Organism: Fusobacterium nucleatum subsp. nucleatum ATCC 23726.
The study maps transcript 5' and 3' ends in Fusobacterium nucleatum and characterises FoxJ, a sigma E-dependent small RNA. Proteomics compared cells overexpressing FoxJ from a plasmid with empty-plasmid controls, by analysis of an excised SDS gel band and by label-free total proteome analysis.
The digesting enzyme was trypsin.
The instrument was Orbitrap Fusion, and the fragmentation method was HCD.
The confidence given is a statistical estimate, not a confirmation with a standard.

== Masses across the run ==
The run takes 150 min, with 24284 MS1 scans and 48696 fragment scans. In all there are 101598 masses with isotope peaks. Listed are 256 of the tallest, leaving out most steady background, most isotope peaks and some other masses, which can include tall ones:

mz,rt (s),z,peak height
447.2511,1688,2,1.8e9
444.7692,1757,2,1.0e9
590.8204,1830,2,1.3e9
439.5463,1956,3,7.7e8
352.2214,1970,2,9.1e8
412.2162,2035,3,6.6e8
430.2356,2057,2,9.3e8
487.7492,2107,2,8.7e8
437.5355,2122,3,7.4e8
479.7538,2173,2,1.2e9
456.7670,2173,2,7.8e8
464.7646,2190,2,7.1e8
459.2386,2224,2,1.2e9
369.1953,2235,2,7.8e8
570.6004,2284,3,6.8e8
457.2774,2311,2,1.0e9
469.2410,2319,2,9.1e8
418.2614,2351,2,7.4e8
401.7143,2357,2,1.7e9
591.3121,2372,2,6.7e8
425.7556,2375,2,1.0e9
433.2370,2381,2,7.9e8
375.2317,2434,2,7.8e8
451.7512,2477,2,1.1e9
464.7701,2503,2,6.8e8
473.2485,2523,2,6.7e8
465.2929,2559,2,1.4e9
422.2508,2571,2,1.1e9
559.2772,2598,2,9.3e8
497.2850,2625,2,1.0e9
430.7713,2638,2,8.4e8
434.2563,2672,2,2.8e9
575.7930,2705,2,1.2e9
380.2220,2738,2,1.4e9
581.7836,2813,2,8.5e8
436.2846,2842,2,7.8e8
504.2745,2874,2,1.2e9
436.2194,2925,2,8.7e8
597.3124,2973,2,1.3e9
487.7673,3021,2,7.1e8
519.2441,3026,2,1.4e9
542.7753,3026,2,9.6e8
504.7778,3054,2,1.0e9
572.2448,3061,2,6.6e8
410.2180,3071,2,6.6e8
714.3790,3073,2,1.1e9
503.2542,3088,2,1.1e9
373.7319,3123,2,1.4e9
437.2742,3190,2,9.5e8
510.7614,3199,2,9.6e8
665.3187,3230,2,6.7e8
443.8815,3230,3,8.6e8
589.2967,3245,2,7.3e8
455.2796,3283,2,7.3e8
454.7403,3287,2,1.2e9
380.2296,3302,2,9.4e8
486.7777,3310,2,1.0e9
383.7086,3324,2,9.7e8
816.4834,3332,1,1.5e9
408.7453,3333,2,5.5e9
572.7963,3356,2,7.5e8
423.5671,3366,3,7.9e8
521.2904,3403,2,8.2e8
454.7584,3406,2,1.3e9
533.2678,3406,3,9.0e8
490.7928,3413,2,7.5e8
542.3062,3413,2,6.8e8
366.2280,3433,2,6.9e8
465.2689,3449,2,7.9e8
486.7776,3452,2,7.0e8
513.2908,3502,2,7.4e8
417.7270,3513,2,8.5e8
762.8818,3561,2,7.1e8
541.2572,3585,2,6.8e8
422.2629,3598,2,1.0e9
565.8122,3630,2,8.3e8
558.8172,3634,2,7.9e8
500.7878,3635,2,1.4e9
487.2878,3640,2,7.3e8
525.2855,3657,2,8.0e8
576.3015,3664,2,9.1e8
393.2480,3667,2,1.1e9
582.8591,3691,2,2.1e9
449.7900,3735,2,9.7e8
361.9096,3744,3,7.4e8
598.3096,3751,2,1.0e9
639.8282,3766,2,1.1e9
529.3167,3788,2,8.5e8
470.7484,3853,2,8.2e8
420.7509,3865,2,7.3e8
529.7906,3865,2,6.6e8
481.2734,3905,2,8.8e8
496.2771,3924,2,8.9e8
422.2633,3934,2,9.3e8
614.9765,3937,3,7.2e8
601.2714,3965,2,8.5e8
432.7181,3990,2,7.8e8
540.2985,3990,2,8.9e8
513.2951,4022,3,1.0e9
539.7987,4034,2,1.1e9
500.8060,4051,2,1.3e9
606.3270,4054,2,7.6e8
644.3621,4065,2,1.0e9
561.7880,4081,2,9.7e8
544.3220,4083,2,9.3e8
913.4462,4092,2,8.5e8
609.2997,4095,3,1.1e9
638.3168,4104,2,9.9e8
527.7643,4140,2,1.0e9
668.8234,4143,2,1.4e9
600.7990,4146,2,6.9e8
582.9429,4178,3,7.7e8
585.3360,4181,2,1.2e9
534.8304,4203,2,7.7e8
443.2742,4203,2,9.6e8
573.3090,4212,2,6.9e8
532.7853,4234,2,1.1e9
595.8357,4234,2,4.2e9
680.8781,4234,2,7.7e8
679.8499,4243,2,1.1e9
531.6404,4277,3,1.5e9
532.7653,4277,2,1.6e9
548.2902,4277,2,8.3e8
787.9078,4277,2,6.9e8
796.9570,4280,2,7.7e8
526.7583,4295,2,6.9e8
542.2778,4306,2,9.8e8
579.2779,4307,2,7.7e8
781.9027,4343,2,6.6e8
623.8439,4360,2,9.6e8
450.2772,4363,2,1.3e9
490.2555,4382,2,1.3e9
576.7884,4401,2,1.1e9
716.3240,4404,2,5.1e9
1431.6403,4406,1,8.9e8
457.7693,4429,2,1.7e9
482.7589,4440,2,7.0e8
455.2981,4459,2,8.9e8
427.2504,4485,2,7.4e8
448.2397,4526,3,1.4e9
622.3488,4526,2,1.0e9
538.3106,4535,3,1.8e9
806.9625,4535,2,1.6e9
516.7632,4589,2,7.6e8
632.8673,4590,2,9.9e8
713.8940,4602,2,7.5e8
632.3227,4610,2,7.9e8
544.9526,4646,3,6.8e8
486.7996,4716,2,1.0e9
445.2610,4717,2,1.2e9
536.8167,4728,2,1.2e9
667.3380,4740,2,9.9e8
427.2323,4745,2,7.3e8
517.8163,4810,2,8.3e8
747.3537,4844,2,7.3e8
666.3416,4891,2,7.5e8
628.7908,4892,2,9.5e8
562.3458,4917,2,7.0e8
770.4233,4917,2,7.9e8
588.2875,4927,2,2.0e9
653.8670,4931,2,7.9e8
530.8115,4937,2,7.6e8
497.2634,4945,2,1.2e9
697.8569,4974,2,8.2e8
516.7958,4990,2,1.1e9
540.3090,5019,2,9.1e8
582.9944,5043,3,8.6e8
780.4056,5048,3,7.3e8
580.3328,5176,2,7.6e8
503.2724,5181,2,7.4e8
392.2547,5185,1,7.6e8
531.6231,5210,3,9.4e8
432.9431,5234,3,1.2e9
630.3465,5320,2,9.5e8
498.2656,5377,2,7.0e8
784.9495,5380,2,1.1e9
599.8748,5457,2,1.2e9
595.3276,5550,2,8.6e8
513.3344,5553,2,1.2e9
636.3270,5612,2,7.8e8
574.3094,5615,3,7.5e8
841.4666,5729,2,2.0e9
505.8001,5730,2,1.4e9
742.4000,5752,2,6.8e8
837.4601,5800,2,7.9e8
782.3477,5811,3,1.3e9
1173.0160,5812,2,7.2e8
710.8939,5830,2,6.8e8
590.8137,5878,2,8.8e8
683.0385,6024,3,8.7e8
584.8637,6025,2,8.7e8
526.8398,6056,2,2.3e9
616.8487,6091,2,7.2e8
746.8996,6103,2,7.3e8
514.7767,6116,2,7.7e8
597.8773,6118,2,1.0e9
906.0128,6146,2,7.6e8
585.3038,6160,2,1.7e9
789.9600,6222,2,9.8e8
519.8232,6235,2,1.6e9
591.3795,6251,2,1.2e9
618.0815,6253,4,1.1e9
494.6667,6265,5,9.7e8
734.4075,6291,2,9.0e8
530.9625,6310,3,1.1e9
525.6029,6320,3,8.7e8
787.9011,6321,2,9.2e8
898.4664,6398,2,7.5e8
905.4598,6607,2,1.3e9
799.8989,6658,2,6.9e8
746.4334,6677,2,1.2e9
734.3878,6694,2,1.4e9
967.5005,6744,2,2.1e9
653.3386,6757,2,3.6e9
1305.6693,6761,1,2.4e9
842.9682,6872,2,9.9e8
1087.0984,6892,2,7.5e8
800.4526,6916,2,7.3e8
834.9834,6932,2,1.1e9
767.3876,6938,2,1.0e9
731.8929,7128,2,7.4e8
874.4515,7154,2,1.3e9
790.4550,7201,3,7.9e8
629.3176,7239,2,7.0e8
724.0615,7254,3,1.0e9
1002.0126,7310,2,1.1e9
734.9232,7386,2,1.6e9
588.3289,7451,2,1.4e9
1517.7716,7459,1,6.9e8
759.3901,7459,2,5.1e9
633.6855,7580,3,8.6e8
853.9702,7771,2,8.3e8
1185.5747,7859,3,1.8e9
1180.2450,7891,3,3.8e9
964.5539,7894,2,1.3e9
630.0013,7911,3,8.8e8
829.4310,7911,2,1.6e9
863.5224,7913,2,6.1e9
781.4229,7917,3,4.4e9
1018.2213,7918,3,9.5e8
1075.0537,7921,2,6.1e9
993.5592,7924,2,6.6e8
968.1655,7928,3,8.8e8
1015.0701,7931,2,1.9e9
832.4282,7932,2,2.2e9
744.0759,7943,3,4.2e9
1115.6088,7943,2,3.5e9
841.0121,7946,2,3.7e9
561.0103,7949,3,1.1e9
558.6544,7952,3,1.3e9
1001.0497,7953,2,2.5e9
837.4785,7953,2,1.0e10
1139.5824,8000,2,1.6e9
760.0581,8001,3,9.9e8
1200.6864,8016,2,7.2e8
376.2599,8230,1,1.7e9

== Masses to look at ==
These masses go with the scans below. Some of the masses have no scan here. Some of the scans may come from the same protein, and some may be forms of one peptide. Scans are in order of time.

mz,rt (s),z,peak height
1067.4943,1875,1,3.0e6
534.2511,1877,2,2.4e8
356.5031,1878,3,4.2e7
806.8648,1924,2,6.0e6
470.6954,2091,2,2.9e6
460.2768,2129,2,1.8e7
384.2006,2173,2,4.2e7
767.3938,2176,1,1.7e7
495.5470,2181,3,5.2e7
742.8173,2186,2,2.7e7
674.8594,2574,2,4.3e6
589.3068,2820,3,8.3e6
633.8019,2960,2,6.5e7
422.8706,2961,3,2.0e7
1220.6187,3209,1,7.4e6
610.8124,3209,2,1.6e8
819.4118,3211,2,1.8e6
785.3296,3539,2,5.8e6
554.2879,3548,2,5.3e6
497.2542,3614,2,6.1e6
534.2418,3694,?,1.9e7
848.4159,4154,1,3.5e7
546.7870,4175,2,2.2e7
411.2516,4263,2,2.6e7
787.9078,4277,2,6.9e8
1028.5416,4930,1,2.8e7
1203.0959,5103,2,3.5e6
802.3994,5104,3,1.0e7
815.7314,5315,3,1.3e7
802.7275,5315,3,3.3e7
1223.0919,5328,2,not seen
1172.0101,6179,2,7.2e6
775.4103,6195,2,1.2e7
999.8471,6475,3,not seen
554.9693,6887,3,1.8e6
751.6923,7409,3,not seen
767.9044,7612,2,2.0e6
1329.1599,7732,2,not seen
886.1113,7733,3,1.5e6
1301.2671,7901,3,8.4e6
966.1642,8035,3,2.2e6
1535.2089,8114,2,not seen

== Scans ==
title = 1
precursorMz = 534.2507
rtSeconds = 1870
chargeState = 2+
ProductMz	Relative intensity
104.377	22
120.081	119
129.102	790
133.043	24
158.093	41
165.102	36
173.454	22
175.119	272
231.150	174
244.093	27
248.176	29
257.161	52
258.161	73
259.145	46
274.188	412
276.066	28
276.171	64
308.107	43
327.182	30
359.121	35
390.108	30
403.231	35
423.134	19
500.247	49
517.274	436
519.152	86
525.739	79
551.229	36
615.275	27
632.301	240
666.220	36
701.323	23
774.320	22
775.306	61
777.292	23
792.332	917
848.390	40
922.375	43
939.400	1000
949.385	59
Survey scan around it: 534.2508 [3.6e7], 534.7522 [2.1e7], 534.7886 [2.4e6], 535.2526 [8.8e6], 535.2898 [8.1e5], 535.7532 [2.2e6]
Call: KFC[+57.0215]DNEVR
Match confidence: near certain, 99%
Annotated peaks: 120.081: F immonium, 133.043: C(cam) immonium, 158.093: y1-NH3, 175.119: y1, 244.093: internal NE, 248.176: a2, 257.161: y2-NH3, 258.161: b2-H2O, 274.188: y2, 276.066: internal C[+57.0215]D, 276.171: b2, 308.107: internal FC[+57.0215], 359.121: internal DNE, 390.108: internal C[+57.0215]DN, 403.231: y3, 423.134: internal FC[+57.0215]D, 500.247: y4-NH3, 517.274: y4, 519.152: internal C[+57.0215]DNE, 525.739: p-NH3^2+, 551.229: b4, 615.275: y5-NH3, 632.301: y5, 774.320: y6-H2O, 775.306: y6-NH3, 777.292: b6-NH3, 792.332: y6, 922.375: y7-NH3, 939.400: y7

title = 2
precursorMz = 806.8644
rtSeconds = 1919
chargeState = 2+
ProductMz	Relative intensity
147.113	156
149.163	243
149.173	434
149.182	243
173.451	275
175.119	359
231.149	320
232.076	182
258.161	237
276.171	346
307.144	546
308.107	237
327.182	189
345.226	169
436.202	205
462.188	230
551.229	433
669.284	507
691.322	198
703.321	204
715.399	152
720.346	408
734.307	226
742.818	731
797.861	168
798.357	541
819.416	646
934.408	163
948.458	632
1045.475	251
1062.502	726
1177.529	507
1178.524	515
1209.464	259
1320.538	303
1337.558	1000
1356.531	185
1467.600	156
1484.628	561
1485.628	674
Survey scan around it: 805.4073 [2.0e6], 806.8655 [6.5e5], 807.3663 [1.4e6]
Compared with scan 1, this peptide measures about 545.23 Da heavier. Recurring here: that scan's b2 and b4. Shifted by that mass: that scan's y1 to 720.346 (y5 here), y2 to 819.416 (y6 here), y3 to 948.458 (y7 here), y4 to 1062.502 (y8 here), y5 to 1177.529 (y9 here).
Call: KFC[+57.0215]DNEVREQC[+57.0215]K
Match confidence: near certain, 99%
Annotated peaks: 147.113: y1, 258.161: b2-H2O, 276.171: b2, 307.144: y2, 308.107: internal FC[+57.0215], 436.202: b3, 551.229: b4, 669.284: y10^2+, 703.321: y5-NH3, 720.346: y5, 734.307: y11-NH3^2+, 742.818: y11^2+, 797.861: p-H2O^2+, 798.357: p-NH3^2+, 819.416: y6, 948.458: y7, 1045.475: y8-NH3, 1062.502: y8, 1177.529: y9, 1178.524: b9, 1320.538: y10-NH3, 1337.558: y10, 1467.600: y11-NH3, 1484.628: y11, 1485.628: y11 isotope

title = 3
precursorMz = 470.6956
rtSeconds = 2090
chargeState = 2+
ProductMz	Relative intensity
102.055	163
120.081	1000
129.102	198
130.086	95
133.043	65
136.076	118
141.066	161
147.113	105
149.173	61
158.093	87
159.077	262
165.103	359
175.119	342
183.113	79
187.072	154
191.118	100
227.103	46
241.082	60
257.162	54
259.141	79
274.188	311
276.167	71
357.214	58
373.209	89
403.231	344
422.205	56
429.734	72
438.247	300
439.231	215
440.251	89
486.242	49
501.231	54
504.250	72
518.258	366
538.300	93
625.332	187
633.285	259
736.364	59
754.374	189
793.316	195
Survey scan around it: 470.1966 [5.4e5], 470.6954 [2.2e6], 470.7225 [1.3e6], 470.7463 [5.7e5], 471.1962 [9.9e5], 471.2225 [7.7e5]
Compared with scan 1, the neutral mass is about 127.11 Da lighter. The peaks in common include scan 1's y1, y2 and y3.
Call: FC[+57.0215]DN[+0.9840]EVR
Match confidence: near certain, 99%
Annotated peaks: 102.055: E immonium, 120.081: F immonium, 133.043: C(cam) immonium, 158.093: y1-NH3, 175.119: y1, 257.162: y2-NH3, 274.188: y2, 403.231: y3, 501.231: y4-NH3, 518.258: y4, 633.285: y5, 793.316: y6

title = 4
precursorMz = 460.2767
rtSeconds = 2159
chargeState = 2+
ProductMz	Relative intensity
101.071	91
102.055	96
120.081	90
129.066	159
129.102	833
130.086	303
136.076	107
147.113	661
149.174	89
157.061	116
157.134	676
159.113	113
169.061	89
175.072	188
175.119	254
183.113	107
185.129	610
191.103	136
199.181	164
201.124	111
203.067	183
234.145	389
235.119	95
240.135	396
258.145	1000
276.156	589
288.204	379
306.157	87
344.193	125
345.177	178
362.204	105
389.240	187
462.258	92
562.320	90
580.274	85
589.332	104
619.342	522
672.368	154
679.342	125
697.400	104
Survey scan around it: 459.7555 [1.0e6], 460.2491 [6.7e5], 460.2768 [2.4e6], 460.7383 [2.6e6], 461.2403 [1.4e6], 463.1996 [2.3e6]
Call: no reliable match

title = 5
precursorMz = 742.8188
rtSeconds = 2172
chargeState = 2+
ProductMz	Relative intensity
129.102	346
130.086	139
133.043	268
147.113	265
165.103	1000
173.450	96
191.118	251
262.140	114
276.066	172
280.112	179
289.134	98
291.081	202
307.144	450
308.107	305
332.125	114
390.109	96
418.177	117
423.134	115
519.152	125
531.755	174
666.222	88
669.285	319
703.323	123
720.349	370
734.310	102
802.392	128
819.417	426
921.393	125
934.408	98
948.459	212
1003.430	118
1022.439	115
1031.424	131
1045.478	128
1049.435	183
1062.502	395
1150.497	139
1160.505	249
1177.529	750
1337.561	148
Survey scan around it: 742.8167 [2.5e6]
Relative to scan 2, this peptide measures about 128.09 Da lighter. Recurring here: scan 2's y2, y5, y6, y7, y8, y9, y10 and y10^2+. Shifted by that mass: scan 2's b3 to 308.107 (b2 here), b4 to 423.134 (b3 here).
Call: FC[+57.0215]DNEVREQC[+57.0215]K
Match confidence: near certain, 99%
Annotated peaks: 129.102: y1-H2O, 130.086: y1-NH3, 133.043: C(cam) immonium, 147.113: y1, 276.066: internal C[+57.0215]D, 280.112: a2, 289.134: y2-H2O, 307.144: y2, 308.107: b2, 390.109: internal C[+57.0215]DN, 418.177: y3-NH3, 423.134: b3, 519.152: internal C[+57.0215]DNE, 531.755: y8^2+, 666.222: b5, 669.285: y10^2+, 703.323: y5-NH3, 720.349: y5, 734.310: p-NH3^2+, 802.392: y6-NH3, 819.417: y6, 921.393: b7, 948.459: y7, 1045.478: y8-NH3, 1062.502: y8, 1160.505: y9-NH3, 1177.529: y9, 1337.561: y10

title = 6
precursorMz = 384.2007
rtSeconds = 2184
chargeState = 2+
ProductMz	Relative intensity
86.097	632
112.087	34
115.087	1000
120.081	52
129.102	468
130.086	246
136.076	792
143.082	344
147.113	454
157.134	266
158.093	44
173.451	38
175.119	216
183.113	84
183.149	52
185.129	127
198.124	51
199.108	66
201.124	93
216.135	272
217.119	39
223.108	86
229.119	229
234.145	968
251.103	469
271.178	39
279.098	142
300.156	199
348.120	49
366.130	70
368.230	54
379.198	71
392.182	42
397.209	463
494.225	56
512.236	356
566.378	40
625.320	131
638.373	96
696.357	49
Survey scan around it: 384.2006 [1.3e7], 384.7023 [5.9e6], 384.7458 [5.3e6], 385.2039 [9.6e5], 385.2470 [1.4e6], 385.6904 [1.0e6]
Call: AALDYSK
Match confidence: near certain, 99%
Annotated peaks: 86.097: L/I immonium, 115.087: a2, 129.102: y1-H2O, 130.086: y1-NH3, 136.076: Y immonium, 143.082: b2, 147.113: y1, 157.134: internal AL-CO, 185.129: internal AL, 201.124: internal LD-CO, 216.135: y2-H2O, 217.119: y2-NH3, 223.108: internal YS-CO, 229.119: internal LD, 234.145: y2, 251.103: internal YS, 279.098: internal DY, 300.156: internal ALD, 348.120: internal DYS-H2O, 366.130: internal DYS, 379.198: y3-H2O, 392.182: internal LDY, 397.209: y3, 494.225: y4-H2O, 512.236: y4, 625.320: y5, 696.357: y6

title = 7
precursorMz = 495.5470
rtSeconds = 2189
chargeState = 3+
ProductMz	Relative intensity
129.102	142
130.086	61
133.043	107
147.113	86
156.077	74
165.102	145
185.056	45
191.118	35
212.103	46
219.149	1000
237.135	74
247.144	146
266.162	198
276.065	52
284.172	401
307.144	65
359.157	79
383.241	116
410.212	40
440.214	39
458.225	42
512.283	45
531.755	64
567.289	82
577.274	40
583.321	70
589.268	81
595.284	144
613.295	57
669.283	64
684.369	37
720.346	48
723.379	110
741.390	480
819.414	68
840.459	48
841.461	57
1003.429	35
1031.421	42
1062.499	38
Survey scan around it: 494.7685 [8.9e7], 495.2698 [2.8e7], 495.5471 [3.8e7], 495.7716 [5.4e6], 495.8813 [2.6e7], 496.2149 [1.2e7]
The same neutral mass as scan 5, at another charge and at about the same time. Recurring here: scan 5's y1, y2, y5, y6, y8, y8^2+ and y10^2+.
Call: FC[+57.0215]DNEVREQC[+57.0215]K
Match confidence: very likely, 90%
Annotated peaks: 129.102: y1-H2O, 130.086: y1-NH3, 133.043: C(cam) immonium, 147.113: y1, 307.144: y2, 410.212: y6^2+, 531.755: y8^2+, 589.268: y9^2+, 669.283: y10^2+, 720.346: y5, 819.414: y6, 1062.499: y8
Looks chimeric with: FVGTAEVHK, charge 2, m/z 494.27; its peaks: 247.144: b2, 284.172: y2, 383.241: y3, 512.283: y4, 583.321: y5, 684.369: y6, 741.390: y7, 840.459: y8

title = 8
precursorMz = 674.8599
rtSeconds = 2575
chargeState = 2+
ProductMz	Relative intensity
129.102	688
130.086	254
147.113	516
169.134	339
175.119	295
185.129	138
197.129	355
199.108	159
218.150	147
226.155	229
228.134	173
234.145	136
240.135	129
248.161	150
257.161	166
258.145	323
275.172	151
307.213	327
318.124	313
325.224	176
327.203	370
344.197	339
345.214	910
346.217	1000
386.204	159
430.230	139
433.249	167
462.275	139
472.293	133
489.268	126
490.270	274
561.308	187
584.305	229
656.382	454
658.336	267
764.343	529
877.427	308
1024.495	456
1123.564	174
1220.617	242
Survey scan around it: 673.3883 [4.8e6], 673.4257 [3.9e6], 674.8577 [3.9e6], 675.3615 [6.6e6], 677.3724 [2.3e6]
Call: KPVFISGSEEQK
Match confidence: near certain, 99%
Annotated peaks: 129.102: y1-H2O, 130.086: y1-NH3, 147.113: y1, 226.155: b2, 257.161: y2-H2O, 258.145: y2-NH3, 275.172: y2, 307.213: b3-H2O, 325.224: b3, 344.197: internal PVF, 386.204: y3-H2O, 472.293: b4, 764.343: y7, 877.427: y8, 1024.495: y9, 1123.564: y10, 1220.617: y11

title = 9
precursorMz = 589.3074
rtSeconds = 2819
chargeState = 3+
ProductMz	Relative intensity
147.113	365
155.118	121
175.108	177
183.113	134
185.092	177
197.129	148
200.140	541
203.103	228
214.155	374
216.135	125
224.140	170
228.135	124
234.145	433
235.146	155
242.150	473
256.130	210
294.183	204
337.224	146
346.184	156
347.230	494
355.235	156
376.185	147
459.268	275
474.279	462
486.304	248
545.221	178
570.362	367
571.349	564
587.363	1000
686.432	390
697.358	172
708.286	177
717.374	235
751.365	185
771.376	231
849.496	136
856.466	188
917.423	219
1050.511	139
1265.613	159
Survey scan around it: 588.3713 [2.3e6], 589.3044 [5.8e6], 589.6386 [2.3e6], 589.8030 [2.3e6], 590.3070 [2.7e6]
Call: TTAVKDGDEYVLNGRK
Match confidence: near certain, 99%
Annotated peaks: 147.113: y1, 175.108: a2, 185.092: b2-H2O, 200.140: internal LN-CO, 203.103: b2, 228.135: internal LN, 242.150: b5-H2O^2+, 256.130: b3-H2O, 294.183: y5^2+, 474.279: y4, 587.363: y5, 686.432: y6, 697.358: y12^2+, 849.496: y7, 917.423: b9, 1265.613: y11

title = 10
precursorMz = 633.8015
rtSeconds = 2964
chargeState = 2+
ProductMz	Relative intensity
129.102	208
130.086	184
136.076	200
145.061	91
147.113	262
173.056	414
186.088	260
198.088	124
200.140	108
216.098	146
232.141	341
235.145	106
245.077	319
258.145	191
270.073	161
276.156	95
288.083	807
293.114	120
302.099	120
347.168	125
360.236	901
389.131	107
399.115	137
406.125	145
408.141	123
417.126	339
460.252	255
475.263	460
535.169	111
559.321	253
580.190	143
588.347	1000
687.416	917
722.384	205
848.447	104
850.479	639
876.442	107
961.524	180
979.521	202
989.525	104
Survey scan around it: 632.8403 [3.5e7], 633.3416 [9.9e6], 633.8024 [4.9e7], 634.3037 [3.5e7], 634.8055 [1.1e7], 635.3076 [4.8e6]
Call: DGDEYVLN[+0.9840]GRK
Match confidence: near certain, 99%
Annotated peaks: 129.102: y1-H2O, 130.086: y1-NH3, 136.076: Y immonium, 145.061: a2, 147.113: y1, 173.056: b2, 245.077: internal DE, 270.073: b3-H2O, 288.083: b3, 293.114: internal EY, 302.099: internal GDE, 360.236: y3, 389.131: a4, 399.115: b4-H2O, 408.141: internal DEY, 417.126: b4, 475.263: y4, 580.190: b5, 588.347: y5, 687.416: y6, 850.479: y7, 979.521: y8

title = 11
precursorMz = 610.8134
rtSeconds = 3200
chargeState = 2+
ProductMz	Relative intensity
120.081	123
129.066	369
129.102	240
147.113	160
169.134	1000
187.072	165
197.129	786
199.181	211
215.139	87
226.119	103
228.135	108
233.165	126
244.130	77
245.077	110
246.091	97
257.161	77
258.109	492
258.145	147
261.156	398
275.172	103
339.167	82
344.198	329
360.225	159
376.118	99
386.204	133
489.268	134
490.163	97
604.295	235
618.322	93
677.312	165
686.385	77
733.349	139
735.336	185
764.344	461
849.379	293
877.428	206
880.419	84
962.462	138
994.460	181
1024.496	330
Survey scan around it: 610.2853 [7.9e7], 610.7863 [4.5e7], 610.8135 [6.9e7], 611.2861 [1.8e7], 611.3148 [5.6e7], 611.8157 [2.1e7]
Compared with scan 8, the neutral mass is about 128.09 Da lighter. Shared peaks include that scan's y1, y2, y7, y8 and y9. Moved by the same mass: scan 8's b3 to 197.129 (b2 here), b4 to 344.198 (b3 here).
Call: PVFISGSEEQK
Match confidence: near certain, 99%
Annotated peaks: 120.081: F immonium, 129.102: y1-H2O, 147.113: y1, 169.134: a2, 197.129: b2, 257.161: y2-H2O, 258.109: internal EQ, 258.145: y2-NH3, 275.172: y2, 344.198: b3, 386.204: y3-H2O, 677.312: y6, 764.344: y7, 877.428: y8, 1024.496: y9

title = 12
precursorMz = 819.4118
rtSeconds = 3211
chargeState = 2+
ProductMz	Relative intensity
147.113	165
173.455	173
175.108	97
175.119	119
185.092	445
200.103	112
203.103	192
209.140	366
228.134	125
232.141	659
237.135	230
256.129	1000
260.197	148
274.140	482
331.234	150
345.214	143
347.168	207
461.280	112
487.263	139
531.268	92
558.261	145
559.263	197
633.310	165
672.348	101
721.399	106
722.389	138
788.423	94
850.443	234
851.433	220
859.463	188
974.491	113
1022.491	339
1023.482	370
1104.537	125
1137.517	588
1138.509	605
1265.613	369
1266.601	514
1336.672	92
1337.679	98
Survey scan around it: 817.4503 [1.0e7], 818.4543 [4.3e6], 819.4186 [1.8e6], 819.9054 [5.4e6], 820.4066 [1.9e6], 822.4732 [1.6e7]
Against scan 9, this peptide measures about 128.09 Da lighter. The peaks in common include scan 9's b2. Moved by the same mass, divided by the ion's charge: scan 9's y7 to 721.399 (y6 here), y11 to 1137.517 (y10 here), y12^2+ to 633.310 (y11^2+ here).
Call: TTAVKDGDEYVLNGR
Match confidence: near certain, 99%
Annotated peaks: 175.108: a2, 175.119: y1, 185.092: b2-H2O, 203.103: b2, 228.134: internal LN, 232.141: y2, 256.129: b3-H2O, 274.140: b3, 633.310: y11^2+, 721.399: y6, 850.443: y7, 1022.491: y9, 1137.517: y10, 1265.613: y11

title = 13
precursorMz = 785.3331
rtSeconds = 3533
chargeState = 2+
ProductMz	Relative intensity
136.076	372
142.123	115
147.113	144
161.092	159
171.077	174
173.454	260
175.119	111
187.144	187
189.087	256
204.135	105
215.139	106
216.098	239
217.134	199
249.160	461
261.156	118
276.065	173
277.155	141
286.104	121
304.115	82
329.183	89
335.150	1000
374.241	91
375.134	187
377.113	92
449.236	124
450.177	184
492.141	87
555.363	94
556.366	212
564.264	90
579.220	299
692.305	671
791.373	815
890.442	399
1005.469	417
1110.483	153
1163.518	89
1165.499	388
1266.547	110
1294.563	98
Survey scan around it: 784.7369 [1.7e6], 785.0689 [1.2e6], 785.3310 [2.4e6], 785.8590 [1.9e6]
Call: TSN[+0.9840]TC[+57.0215]DVVLEDC[+57.0215]R
Match confidence: near certain, 99%
Annotated peaks: 161.092: a2, 171.077: b2-H2O, 175.119: y1, 189.087: b2, 276.065: internal C[+57.0215]D, 286.104: b3-H2O, 304.115: b3, 335.150: y2, 375.134: internal C[+57.0215]DV, 377.113: internal N[+0.9840]TC[+57.0215], 450.177: y3, 492.141: internal N[+0.9840]TC[+57.0215]D, 579.220: y4, 692.305: y5, 791.373: y6, 890.442: y7, 1005.469: y8, 1165.499: y9, 1266.547: y10

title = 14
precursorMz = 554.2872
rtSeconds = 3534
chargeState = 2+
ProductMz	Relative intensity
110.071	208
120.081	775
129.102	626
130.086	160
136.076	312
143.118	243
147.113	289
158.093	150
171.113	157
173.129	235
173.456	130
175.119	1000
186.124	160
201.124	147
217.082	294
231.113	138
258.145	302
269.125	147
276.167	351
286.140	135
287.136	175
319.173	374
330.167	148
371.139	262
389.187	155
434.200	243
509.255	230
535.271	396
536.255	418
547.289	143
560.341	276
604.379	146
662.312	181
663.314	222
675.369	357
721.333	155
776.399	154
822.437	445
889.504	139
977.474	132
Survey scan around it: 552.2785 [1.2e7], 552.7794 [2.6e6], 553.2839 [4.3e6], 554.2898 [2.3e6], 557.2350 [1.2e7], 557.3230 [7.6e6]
Call: KFLYYDTR at M+2
Match confidence: toss-up, 45%
Annotated peaks: 120.081: F immonium, 136.076: Y immonium, 158.093: y1-NH3, 175.119: y1, 276.167: b2, 536.255: y4-H2O, 977.474: y7

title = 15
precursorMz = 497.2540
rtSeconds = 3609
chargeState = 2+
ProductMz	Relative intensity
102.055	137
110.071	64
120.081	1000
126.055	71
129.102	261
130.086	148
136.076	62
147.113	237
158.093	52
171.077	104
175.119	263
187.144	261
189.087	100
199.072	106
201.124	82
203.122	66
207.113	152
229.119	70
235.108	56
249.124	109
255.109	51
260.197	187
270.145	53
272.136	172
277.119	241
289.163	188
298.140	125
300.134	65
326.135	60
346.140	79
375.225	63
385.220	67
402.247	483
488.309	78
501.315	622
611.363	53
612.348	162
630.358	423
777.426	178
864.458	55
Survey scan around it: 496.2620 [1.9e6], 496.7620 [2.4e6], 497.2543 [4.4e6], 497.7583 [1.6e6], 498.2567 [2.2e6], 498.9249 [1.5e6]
Call: ESFEVINR
Match confidence: near certain, 99%
Annotated peaks: 102.055: a1, 120.081: F immonium, 158.093: y1-NH3, 175.119: y1, 189.087: a2, 199.072: b2-H2O, 201.124: internal EV-CO, 207.113: internal SF-CO, 229.119: internal EV, 235.108: internal SF, 249.124: internal FE-CO, 272.136: y2-NH3, 277.119: internal FE, 289.163: y2, 346.140: b3-H2O, 385.220: y3-NH3, 402.247: y3, 501.315: y4, 612.348: y5-H2O, 630.358: y5, 777.426: y6, 864.458: y7

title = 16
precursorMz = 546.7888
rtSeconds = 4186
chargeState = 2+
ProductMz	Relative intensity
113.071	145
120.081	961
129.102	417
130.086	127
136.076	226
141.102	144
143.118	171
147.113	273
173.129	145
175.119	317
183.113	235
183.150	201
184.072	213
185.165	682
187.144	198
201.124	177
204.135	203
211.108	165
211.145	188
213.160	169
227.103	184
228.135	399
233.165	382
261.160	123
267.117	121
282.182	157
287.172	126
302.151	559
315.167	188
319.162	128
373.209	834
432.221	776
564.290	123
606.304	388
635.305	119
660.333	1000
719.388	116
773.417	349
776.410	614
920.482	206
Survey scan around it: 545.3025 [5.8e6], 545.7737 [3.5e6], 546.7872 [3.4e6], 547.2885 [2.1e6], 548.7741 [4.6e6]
Call: GSGLGLSMVNR at M+2
Match confidence: very likely, 85%
Annotated peaks: 175.119: y1, 184.072: b3-H2O, 287.172: a4, 315.167: b4, 606.304: y5, 719.388: y6, 776.410: y7

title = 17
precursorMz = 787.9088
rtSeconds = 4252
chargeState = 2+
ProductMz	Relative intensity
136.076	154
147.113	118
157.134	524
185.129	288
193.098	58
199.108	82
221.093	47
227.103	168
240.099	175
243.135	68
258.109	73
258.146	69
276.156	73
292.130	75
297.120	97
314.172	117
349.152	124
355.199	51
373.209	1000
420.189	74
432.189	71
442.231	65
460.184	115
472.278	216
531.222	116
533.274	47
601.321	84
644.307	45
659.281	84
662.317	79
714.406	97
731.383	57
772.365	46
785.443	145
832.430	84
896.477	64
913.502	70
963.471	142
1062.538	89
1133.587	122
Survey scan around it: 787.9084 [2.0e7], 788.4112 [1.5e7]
Call: AIEQGYQALEVPEK
Match confidence: near certain, 99%
Annotated peaks: 136.076: Y immonium, 147.113: y1, 157.134: a2, 185.129: b2, 193.098: internal GY-CO, 199.108: internal PE-CO, 221.093: internal GY, 227.103: internal PE, 240.099: internal EQ-H2O, 243.135: internal IE, 258.109: internal EQ, 258.146: y2-H2O, 276.156: y2, 292.130: internal YQ, 314.172: b3, 349.152: internal QGY, 355.199: y3-H2O, 373.209: y3, 420.189: internal GYQA, 442.231: b4, 472.278: y4, 601.321: y5, 644.307: b6-H2O, 662.317: b6, 714.406: y6, 772.365: b7-H2O, 785.443: y7, 896.477: y8-NH3, 913.502: y8, 1133.587: y10

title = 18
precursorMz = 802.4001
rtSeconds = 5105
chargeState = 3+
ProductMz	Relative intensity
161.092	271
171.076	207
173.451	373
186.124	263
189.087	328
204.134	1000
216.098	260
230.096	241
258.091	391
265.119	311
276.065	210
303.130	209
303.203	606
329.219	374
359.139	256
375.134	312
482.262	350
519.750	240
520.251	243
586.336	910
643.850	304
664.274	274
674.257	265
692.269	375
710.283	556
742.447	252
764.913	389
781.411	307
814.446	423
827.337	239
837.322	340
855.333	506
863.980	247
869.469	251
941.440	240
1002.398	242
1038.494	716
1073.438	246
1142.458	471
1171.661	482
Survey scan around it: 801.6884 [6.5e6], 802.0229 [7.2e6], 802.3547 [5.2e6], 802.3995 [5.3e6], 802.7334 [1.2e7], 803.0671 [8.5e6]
Call: TSNTC[+57.0215]DVVLEDC[+57.0215]RIPASALVGK
Match confidence: very likely, 90%
Annotated peaks: 161.092: a2, 171.076: b2-H2O, 186.124: y2-H2O, 189.087: b2, 204.134: y2, 303.130: b3, 303.203: y3, 375.134: internal C[+57.0215]DV, 586.336: y11^2+, 643.850: y12^2+, 742.447: y8, 764.913: y14^2+, 814.446: y15^2+, 863.980: y16^2+, 1171.661: y11

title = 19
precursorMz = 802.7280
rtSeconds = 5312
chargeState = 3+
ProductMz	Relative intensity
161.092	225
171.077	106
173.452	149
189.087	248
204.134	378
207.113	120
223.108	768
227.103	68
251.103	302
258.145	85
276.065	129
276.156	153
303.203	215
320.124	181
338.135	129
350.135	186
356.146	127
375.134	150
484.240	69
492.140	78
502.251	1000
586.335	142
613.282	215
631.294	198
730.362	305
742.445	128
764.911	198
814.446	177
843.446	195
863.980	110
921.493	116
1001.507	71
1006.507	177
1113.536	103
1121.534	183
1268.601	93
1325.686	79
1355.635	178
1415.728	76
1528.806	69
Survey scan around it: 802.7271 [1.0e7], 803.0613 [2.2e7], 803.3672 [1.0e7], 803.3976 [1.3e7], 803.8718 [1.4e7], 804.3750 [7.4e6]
Against scan 18, the neutral mass is about 0.98 Da heavier. Shared peaks include that scan's b2, y2, y3, y8, y11^2+, y14^2+, y15^2+ and y16^2+.
Call: TSN[+0.9840]TC[+57.0215]DVVLEDC[+57.0215]RIPASALVGK
Match confidence: likely, 80%
Other contenders: TSNTC[+57.0215]DVVLEDC[+57.0215]RIPASALVGK at M+1 [long shot, 20%]
Annotated peaks for the first candidate: 161.092: a2, 171.077: b2-H2O, 189.087: b2, 204.134: y2, 303.203: y3, 375.134: internal C[+57.0215]DV, 492.140: internal N[+0.9840]TC[+57.0215]D, 586.335: y11^2+, 742.445: y8, 764.911: y14^2+, 814.446: y15^2+, 863.980: y16^2+, 921.493: y17^2+, 1001.507: y18^2+, 1121.534: b21-H2O^2+, 1415.728: y13, 1528.806: y14

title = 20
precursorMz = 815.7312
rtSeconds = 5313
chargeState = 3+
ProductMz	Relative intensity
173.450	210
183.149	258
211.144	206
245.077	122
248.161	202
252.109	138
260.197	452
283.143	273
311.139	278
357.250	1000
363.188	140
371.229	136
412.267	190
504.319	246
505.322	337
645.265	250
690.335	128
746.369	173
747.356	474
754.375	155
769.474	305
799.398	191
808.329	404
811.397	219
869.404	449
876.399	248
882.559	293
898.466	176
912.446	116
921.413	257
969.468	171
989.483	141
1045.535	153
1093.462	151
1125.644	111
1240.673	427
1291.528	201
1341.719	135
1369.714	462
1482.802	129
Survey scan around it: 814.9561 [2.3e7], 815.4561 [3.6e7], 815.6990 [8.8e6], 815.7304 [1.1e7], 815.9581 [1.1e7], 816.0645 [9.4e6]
Call: DLNNKVDVFIC[+57.0215]GTGTGGSFSGTAK
Match confidence: very likely, 90%
Annotated peaks: 754.375: y8, 799.398: b7, 811.397: y9, 898.466: b8, 912.446: y10, 969.468: y11, 1045.535: b9

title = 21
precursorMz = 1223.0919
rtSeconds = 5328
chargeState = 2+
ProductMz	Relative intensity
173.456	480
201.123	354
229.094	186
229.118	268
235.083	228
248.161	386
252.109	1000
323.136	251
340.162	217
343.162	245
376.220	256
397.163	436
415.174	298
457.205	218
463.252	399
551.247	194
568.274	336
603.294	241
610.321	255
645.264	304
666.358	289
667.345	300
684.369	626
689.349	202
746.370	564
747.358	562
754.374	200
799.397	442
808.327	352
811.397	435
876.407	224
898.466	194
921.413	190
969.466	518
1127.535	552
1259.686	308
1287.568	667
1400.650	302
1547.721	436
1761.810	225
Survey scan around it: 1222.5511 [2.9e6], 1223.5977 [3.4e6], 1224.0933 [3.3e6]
The same neutral mass as scan 20, at another charge and at about the same time. The peaks in common include that scan's b7, b8, y8, y9 and y11.
Call: DLNNKVDVFIC[+57.0215]GTGTGGSFSGTAK
Match confidence: near certain, 99%
Annotated peaks: 201.123: a2, 229.094: internal NN, 229.118: b2, 343.162: b3, 376.220: y4, 457.205: b4, 463.252: y5, 568.274: b5-NH3, 610.321: y6, 666.358: b6-H2O, 667.345: b6-NH3, 684.369: b6, 754.374: y8, 799.397: b7, 811.397: y9, 898.466: b8, 969.466: y11, 1127.535: y13, 1287.568: y14, 1400.650: y15, 1547.721: y16, 1761.810: y18
Looks chimeric with: HNYTEYLGDESFLEGPTENTK, charge 2, m/z 1222.55; its peaks: 248.161: y2, 252.109: b2, 415.174: b3, 645.264: b5, 689.349: y6, 746.370: y7, 808.327: b6, 921.413: b7

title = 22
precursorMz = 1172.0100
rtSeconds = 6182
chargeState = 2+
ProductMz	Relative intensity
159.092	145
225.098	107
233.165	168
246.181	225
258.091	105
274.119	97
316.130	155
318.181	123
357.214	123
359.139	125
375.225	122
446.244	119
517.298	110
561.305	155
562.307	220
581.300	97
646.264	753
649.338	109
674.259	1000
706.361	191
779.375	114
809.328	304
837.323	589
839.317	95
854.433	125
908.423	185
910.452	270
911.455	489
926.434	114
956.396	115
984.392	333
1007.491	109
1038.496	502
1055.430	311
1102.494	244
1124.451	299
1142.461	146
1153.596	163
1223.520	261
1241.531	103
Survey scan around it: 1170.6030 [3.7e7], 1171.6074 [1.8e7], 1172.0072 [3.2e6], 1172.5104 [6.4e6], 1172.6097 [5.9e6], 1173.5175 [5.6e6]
Call: unassigned

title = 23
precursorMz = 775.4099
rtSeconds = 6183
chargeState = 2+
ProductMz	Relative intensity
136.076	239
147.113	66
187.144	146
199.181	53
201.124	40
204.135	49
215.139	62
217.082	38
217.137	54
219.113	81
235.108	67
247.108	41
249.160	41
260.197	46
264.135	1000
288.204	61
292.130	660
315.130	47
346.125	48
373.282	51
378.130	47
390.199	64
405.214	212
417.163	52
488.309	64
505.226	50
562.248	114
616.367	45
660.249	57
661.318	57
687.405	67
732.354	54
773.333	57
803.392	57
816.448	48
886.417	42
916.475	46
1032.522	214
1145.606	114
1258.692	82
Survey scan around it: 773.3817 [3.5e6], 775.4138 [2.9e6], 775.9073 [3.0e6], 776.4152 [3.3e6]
Call: [+57.0215]-AYLISEEAQDLLK
Match confidence: likely, 70%
Annotated peaks: 136.076: Y immonium, 147.113: y1, 201.124: internal IS, 217.082: internal SE, 260.197: y2, 264.135: a2, 292.130: b2, 315.130: internal AQD, 346.125: internal SEE, 373.282: y3, 405.214: b3, 417.163: internal SEEA, 488.309: y4, 616.367: y5, 687.405: y6, 816.448: y7, 1032.522: y9, 1145.606: y10, 1258.692: y11

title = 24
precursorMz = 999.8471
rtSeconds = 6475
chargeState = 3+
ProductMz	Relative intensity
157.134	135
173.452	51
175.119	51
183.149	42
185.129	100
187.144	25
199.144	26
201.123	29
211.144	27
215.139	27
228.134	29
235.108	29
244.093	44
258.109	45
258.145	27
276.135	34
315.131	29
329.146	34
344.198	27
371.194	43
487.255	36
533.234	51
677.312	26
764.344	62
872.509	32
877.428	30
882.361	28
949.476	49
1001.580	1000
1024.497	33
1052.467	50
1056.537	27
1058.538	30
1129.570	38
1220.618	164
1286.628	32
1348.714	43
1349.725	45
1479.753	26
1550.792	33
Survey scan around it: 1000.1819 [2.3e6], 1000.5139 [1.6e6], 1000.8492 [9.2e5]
Compared with scan 8, this peptide measures about 1648.81 Da heavier. The peaks in common include scan 8's y7, y8, y9 and y11.
Call: AIADAGFATTISASGLAMKPVFISGSEEQK
Match confidence: very likely, 90%
Annotated peaks: 157.134: a2, 185.129: b2, 244.093: internal DAG, 258.109: internal ADA, 258.145: y2-NH3, 276.135: internal AGF, 315.131: internal ADAG, 344.198: internal PVF, 371.194: b4, 677.312: y6, 764.344: y7, 877.428: y8, 1024.497: y9, 1220.618: y11, 1348.714: y12, 1349.725: y12 isotope, 1479.753: y13, 1550.792: y14

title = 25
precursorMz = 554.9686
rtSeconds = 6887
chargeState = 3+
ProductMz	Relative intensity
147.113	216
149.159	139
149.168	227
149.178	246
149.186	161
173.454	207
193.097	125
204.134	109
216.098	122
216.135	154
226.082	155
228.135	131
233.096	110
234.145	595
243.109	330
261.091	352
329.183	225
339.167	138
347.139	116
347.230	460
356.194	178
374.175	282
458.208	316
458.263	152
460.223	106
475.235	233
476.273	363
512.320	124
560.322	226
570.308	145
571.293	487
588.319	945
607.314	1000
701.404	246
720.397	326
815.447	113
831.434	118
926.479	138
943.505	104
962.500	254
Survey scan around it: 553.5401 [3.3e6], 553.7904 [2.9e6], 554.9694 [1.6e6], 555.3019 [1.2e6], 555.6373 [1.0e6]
Call: KMTNLINQIMELSK
Match confidence: near certain, 99%
Annotated peaks: 147.113: y1, 216.098: internal TN, 216.135: y2-H2O, 228.135: internal NL, 233.096: internal MT, 234.145: y2, 243.109: internal NQ, 261.091: internal ME, 329.183: internal TNL, 347.139: internal MTN, 347.230: y3, 356.194: internal INQ, 374.175: internal IME, 458.208: b4-NH3, 458.263: y4-H2O, 460.223: internal MTNL, 475.235: b4, 476.273: y4, 560.322: a5, 570.308: b5-H2O, 571.293: b5-NH3, 588.319: b5, 607.314: y5, 701.404: b6, 720.397: y6, 815.447: b7, 831.434: y7-NH3, 926.479: b8-NH3, 943.505: b8, 962.500: y8

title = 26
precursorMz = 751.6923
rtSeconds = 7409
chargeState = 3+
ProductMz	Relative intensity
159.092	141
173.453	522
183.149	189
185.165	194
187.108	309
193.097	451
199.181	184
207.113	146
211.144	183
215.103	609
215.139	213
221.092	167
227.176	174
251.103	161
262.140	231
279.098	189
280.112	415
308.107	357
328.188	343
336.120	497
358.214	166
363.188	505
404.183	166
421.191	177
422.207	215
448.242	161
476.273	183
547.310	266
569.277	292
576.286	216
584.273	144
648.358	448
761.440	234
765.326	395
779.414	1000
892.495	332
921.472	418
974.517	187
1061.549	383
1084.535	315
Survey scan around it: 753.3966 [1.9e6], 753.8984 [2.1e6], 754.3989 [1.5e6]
Call: C[+57.0215]FITN[+0.9840]GAVASFYC[+57.0215]ITAITDK
Match confidence: very likely, 95%
Annotated peaks: 262.140: y2, 280.112: a2, 308.107: b2, 363.188: y3, 421.191: b3, 476.273: y4, 547.310: y5, 648.358: y6, 761.440: y7, 765.326: b7, 921.472: y8, 1084.535: y9

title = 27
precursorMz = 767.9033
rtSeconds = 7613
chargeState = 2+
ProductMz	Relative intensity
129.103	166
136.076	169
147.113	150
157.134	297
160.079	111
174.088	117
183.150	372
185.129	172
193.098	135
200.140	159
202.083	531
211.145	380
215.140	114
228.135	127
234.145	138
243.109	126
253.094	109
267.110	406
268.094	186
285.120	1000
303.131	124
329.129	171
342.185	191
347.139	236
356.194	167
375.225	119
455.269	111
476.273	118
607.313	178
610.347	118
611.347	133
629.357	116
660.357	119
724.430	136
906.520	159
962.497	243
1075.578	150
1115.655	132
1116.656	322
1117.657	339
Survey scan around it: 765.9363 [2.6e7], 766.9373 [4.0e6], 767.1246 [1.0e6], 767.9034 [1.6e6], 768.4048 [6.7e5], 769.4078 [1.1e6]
Against scan 25, this peptide measures about 128.09 Da lighter. Shared peaks include that scan's y1, y2, y4, y5 and y8. Moved by the same mass: that scan's b4 to 347.139 (b3 here).
Call: MTNLINQIMELSK
Match confidence: near certain, 99%
Annotated peaks: 129.103: y1-H2O, 147.113: y1, 234.145: y2, 329.129: b3-H2O, 347.139: b3, 476.273: y4, 607.313: y5, 962.497: y8, 1075.578: y9

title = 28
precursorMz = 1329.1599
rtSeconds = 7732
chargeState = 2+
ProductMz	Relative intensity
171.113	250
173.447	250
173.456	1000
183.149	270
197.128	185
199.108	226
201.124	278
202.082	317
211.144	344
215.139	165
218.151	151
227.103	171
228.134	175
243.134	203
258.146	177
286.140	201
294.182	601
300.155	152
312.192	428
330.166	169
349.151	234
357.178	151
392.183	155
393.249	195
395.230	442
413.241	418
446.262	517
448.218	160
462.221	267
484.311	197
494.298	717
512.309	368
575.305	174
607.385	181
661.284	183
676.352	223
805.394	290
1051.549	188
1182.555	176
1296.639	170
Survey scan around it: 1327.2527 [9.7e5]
Call: TPITVISAQ[+0.9840]SEYALDYVETIDEAK
Match confidence: toss-up, 60%
Other contenders: TPITVISAQSEYALDYVETIDEAK at M+1 [long shot, 30%]
Annotated peaks for the first candidate: 171.113: a2, 183.149: internal PI-CO, 197.128: internal IT-H2O, 199.108: b2, 201.124: y2-NH3, 211.144: internal PI, 215.139: internal IT, 218.151: y2, 294.182: b3-H2O, 300.155: internal ALD, 312.192: b3, 330.166: y3-NH3, 392.183: internal LDY, 395.230: b4-H2O, 413.241: b4, 462.221: y4, 484.311: a5, 494.298: b5-H2O, 512.309: b5, 575.305: y5, 607.385: b6-H2O, 676.352: y6, 805.394: y7, 1182.555: y10

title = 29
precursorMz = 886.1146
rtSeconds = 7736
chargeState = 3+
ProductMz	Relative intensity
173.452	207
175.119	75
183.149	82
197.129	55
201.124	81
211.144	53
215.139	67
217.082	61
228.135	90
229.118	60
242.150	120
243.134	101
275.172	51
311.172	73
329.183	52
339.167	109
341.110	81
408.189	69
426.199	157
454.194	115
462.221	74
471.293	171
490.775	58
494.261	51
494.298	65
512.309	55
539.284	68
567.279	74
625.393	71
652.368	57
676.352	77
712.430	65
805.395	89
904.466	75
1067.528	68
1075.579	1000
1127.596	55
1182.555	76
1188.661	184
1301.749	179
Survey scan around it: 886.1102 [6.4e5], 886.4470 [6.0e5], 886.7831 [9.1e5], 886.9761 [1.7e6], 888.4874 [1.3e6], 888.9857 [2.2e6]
Call: TPITVISAQSEYALDYVETIDEAK
Match confidence: very likely, 90%
Annotated peaks: 201.124: y2-NH3, 329.183: y3-H2O, 462.221: y4, 494.298: b5-H2O, 512.309: b5, 625.393: b6, 676.352: y6, 712.430: b7, 805.395: y7, 904.466: y8, 1067.528: y9, 1127.596: b11, 1182.555: y10

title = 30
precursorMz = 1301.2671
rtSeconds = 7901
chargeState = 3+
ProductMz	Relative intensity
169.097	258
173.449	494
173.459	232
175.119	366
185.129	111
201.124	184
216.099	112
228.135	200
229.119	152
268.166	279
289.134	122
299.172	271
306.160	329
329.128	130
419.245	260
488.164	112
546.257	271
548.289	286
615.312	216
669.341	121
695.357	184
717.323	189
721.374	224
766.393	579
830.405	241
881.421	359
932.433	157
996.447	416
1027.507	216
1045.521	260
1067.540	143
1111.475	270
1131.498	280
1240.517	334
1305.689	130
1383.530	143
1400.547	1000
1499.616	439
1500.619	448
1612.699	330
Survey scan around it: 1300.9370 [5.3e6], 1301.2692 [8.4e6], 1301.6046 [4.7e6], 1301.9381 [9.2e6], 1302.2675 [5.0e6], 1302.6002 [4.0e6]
Call: IQGMGMSIGGIPAVYDGNLADDILVC[+57.0215]EDDDAFEIMR at M+1
Match confidence: very likely, 85%
Other contenders: IQGMGMSIGGIPAVYDGN[+0.9840]LADDILVC[+57.0215]EDDDAFEIMR [long shot, 5%]
Annotated peaks for the first candidate: 169.097: internal PA, 175.119: y1, 185.129: internal LA, 201.124: internal SI, 228.135: internal NL, 229.119: internal DI, 268.166: internal GIP, 289.134: y2-NH3, 299.172: b3, 306.160: y2, 419.245: y3, 546.257: internal PAVYD, 548.289: y4, 695.357: y5, 766.393: y6, 881.421: y7, 932.433: b10, 996.447: y8, 1027.507: b11-H2O, 1045.521: b11, 1111.475: y9, 1240.517: y10, 1383.530: y11-NH3, 1400.547: y11, 1499.616: y12, 1500.619: y12 isotope, 1612.699: y13

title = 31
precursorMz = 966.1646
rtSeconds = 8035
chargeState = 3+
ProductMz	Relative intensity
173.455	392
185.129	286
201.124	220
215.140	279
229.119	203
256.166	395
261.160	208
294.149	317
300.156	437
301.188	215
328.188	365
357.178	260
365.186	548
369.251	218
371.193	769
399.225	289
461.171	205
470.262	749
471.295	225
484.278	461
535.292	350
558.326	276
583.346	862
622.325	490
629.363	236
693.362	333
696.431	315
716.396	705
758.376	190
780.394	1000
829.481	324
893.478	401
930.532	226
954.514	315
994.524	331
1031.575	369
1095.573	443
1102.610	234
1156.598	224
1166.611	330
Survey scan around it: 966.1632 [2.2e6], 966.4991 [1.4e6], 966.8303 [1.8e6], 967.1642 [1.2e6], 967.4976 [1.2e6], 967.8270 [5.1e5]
Call: VDIAALIEEMAIADAGFATTISASGLAM[+15.9949]K
Match confidence: near certain, 99%
Annotated peaks: 185.129: internal IA, 201.124: internal IS, 215.140: internal TI, 229.119: internal DI, 256.166: internal IAA, 294.149: y2, 300.156: internal DIA, 301.188: y3-CH4SO, 328.188: b3, 365.186: y3, 369.251: internal IAAL, 371.193: internal DIAA, 399.225: b4, 461.171: internal EEMA, 470.262: b5, 471.295: y5-CH4SO, 535.292: y5, 558.326: y6-CH4SO, 583.346: b6, 622.325: y6, 629.363: y7-CH4SO, 693.362: y7, 696.431: b7, 716.396: y8-CH4SO, 780.394: y8, 829.481: y9-CH4SO, 893.478: y9, 930.532: y10-CH4SO, 954.514: b9, 994.524: y10, 1031.575: y11-CH4SO, 1095.573: y11, 1102.610: y12-CH4SO, 1156.598: b11, 1166.611: y12

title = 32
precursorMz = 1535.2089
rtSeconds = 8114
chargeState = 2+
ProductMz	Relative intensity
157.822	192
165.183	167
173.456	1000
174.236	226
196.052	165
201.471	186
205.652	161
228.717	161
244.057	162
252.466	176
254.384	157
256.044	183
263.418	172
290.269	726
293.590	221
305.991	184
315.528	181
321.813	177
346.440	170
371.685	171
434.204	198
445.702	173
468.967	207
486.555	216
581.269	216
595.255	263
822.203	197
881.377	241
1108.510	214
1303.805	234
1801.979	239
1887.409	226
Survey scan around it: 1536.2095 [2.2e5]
Call: not identified

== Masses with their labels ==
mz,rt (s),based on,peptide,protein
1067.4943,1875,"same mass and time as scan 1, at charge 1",KFC[+57.0215]DNEVR,acdA
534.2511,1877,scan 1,KFC[+57.0215]DNEVR,acdA
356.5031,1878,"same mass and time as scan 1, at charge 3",KFC[+57.0215]DNEVR,acdA
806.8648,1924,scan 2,KFC[+57.0215]DNEVREQC[+57.0215]K,acdA
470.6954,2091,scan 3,FC[+57.0215]DN[+0.9840]EVR,acdA
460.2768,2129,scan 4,unknown,-
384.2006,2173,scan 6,AALDYSK,cysK
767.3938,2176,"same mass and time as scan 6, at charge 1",AALDYSK,cysK
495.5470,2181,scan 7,FC[+57.0215]DNEVREQC[+57.0215]K,acdA
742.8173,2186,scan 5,FC[+57.0215]DNEVREQC[+57.0215]K,acdA
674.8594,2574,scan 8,KPVFISGSEEQK,acdA
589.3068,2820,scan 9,TTAVKDGDEYVLNGRK,acdA
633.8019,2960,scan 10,DGDEYVLN[+0.9840]GRK,acdA
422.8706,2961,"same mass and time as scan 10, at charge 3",DGDEYVLN[+0.9840]GRK,acdA
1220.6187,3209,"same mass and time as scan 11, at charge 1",PVFISGSEEQK,acdA
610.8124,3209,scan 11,PVFISGSEEQK,acdA
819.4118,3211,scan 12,TTAVKDGDEYVLNGR,acdA
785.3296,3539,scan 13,TSN[+0.9840]TC[+57.0215]DVVLEDC[+57.0215]R,acdA
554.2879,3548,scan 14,KFLYYDTR at M+2 (only a guess),"histidine kinase (D5RAJ5), if the peptide is right"
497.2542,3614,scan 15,ESFEVINR,histidine kinase (D5RAJ5)
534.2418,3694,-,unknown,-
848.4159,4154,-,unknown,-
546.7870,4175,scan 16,GSGLGLSMVNR at M+2,histidine kinase (D5RAJ5)
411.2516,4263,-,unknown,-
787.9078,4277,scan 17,AIEQGYQALEVPEK,acdA
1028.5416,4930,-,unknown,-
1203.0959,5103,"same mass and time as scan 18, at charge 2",TSNTC[+57.0215]DVVLEDC[+57.0215]RIPASALVGK,acdA
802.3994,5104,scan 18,TSNTC[+57.0215]DVVLEDC[+57.0215]RIPASALVGK,acdA
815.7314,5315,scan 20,DLNNKVDVFIC[+57.0215]GTGTGGSFSGTAK,cysK
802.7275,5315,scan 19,TSN[+0.9840]TC[+57.0215]DVVLEDC[+57.0215]RIPASALVGK (uncertain),acdA
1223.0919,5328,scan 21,DLNNKVDVFIC[+57.0215]GTGTGGSFSGTAK,cysK
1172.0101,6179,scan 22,unknown,-
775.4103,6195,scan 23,[+57.0215]-AYLISEEAQDLLK (uncertain),"acdA, if the peptide is right"
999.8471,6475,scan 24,AIADAGFATTISASGLAMKPVFISGSEEQK,acdA
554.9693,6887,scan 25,KMTNLINQIMELSK,histidine kinase (D5RAJ5)
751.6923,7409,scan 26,C[+57.0215]FITN[+0.9840]GAVASFYC[+57.0215]ITAITDK,acdA
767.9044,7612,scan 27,MTNLINQIMELSK,histidine kinase (D5RAJ5)
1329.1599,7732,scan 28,TPITVISAQ[+0.9840]SEYALDYVETIDEAK (uncertain),histidine kinase (D5RAJ5)
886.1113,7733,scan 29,TPITVISAQSEYALDYVETIDEAK,histidine kinase (D5RAJ5)
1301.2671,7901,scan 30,IQGMGMSIGGIPAVYDGNLADDILVC[+57.0215]EDDDAFEIMR at M+1,cysK
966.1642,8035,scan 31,VDIAALIEEMAIADAGFATTISASGLAM[+15.9949]K,acdA
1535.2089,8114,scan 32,unknown,-

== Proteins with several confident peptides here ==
- Scans 1, 2, 3, 5, 7, 8, 9, 10, 11, 12, 13, 17, 18, 19, 24, 26 and 31: 15 peptides of Acyl-CoA dehydrogenase, C-terminal domain protein (acdA, D5REL3). These scans cover residues 18-29, 45-58, 67-106, 137-172 and 204-225 of its 378 residues. Scan 23 may belong here too.
- Scans 6, 20, 21 and 30: 3 peptides of cysteine synthase (cysK, D5RBE8). These scans cover residues 163-186, 218-253 and 273-279 of its 306 residues.
- Scans 15, 16, 25, 27, 28 and 29: 5 peptides of histidine kinase (HMPREF0397_0230, D5RAJ5). These scans cover residues 240-271, 275-288 and 408-418 of its 445 residues. Scan 14 may belong here too.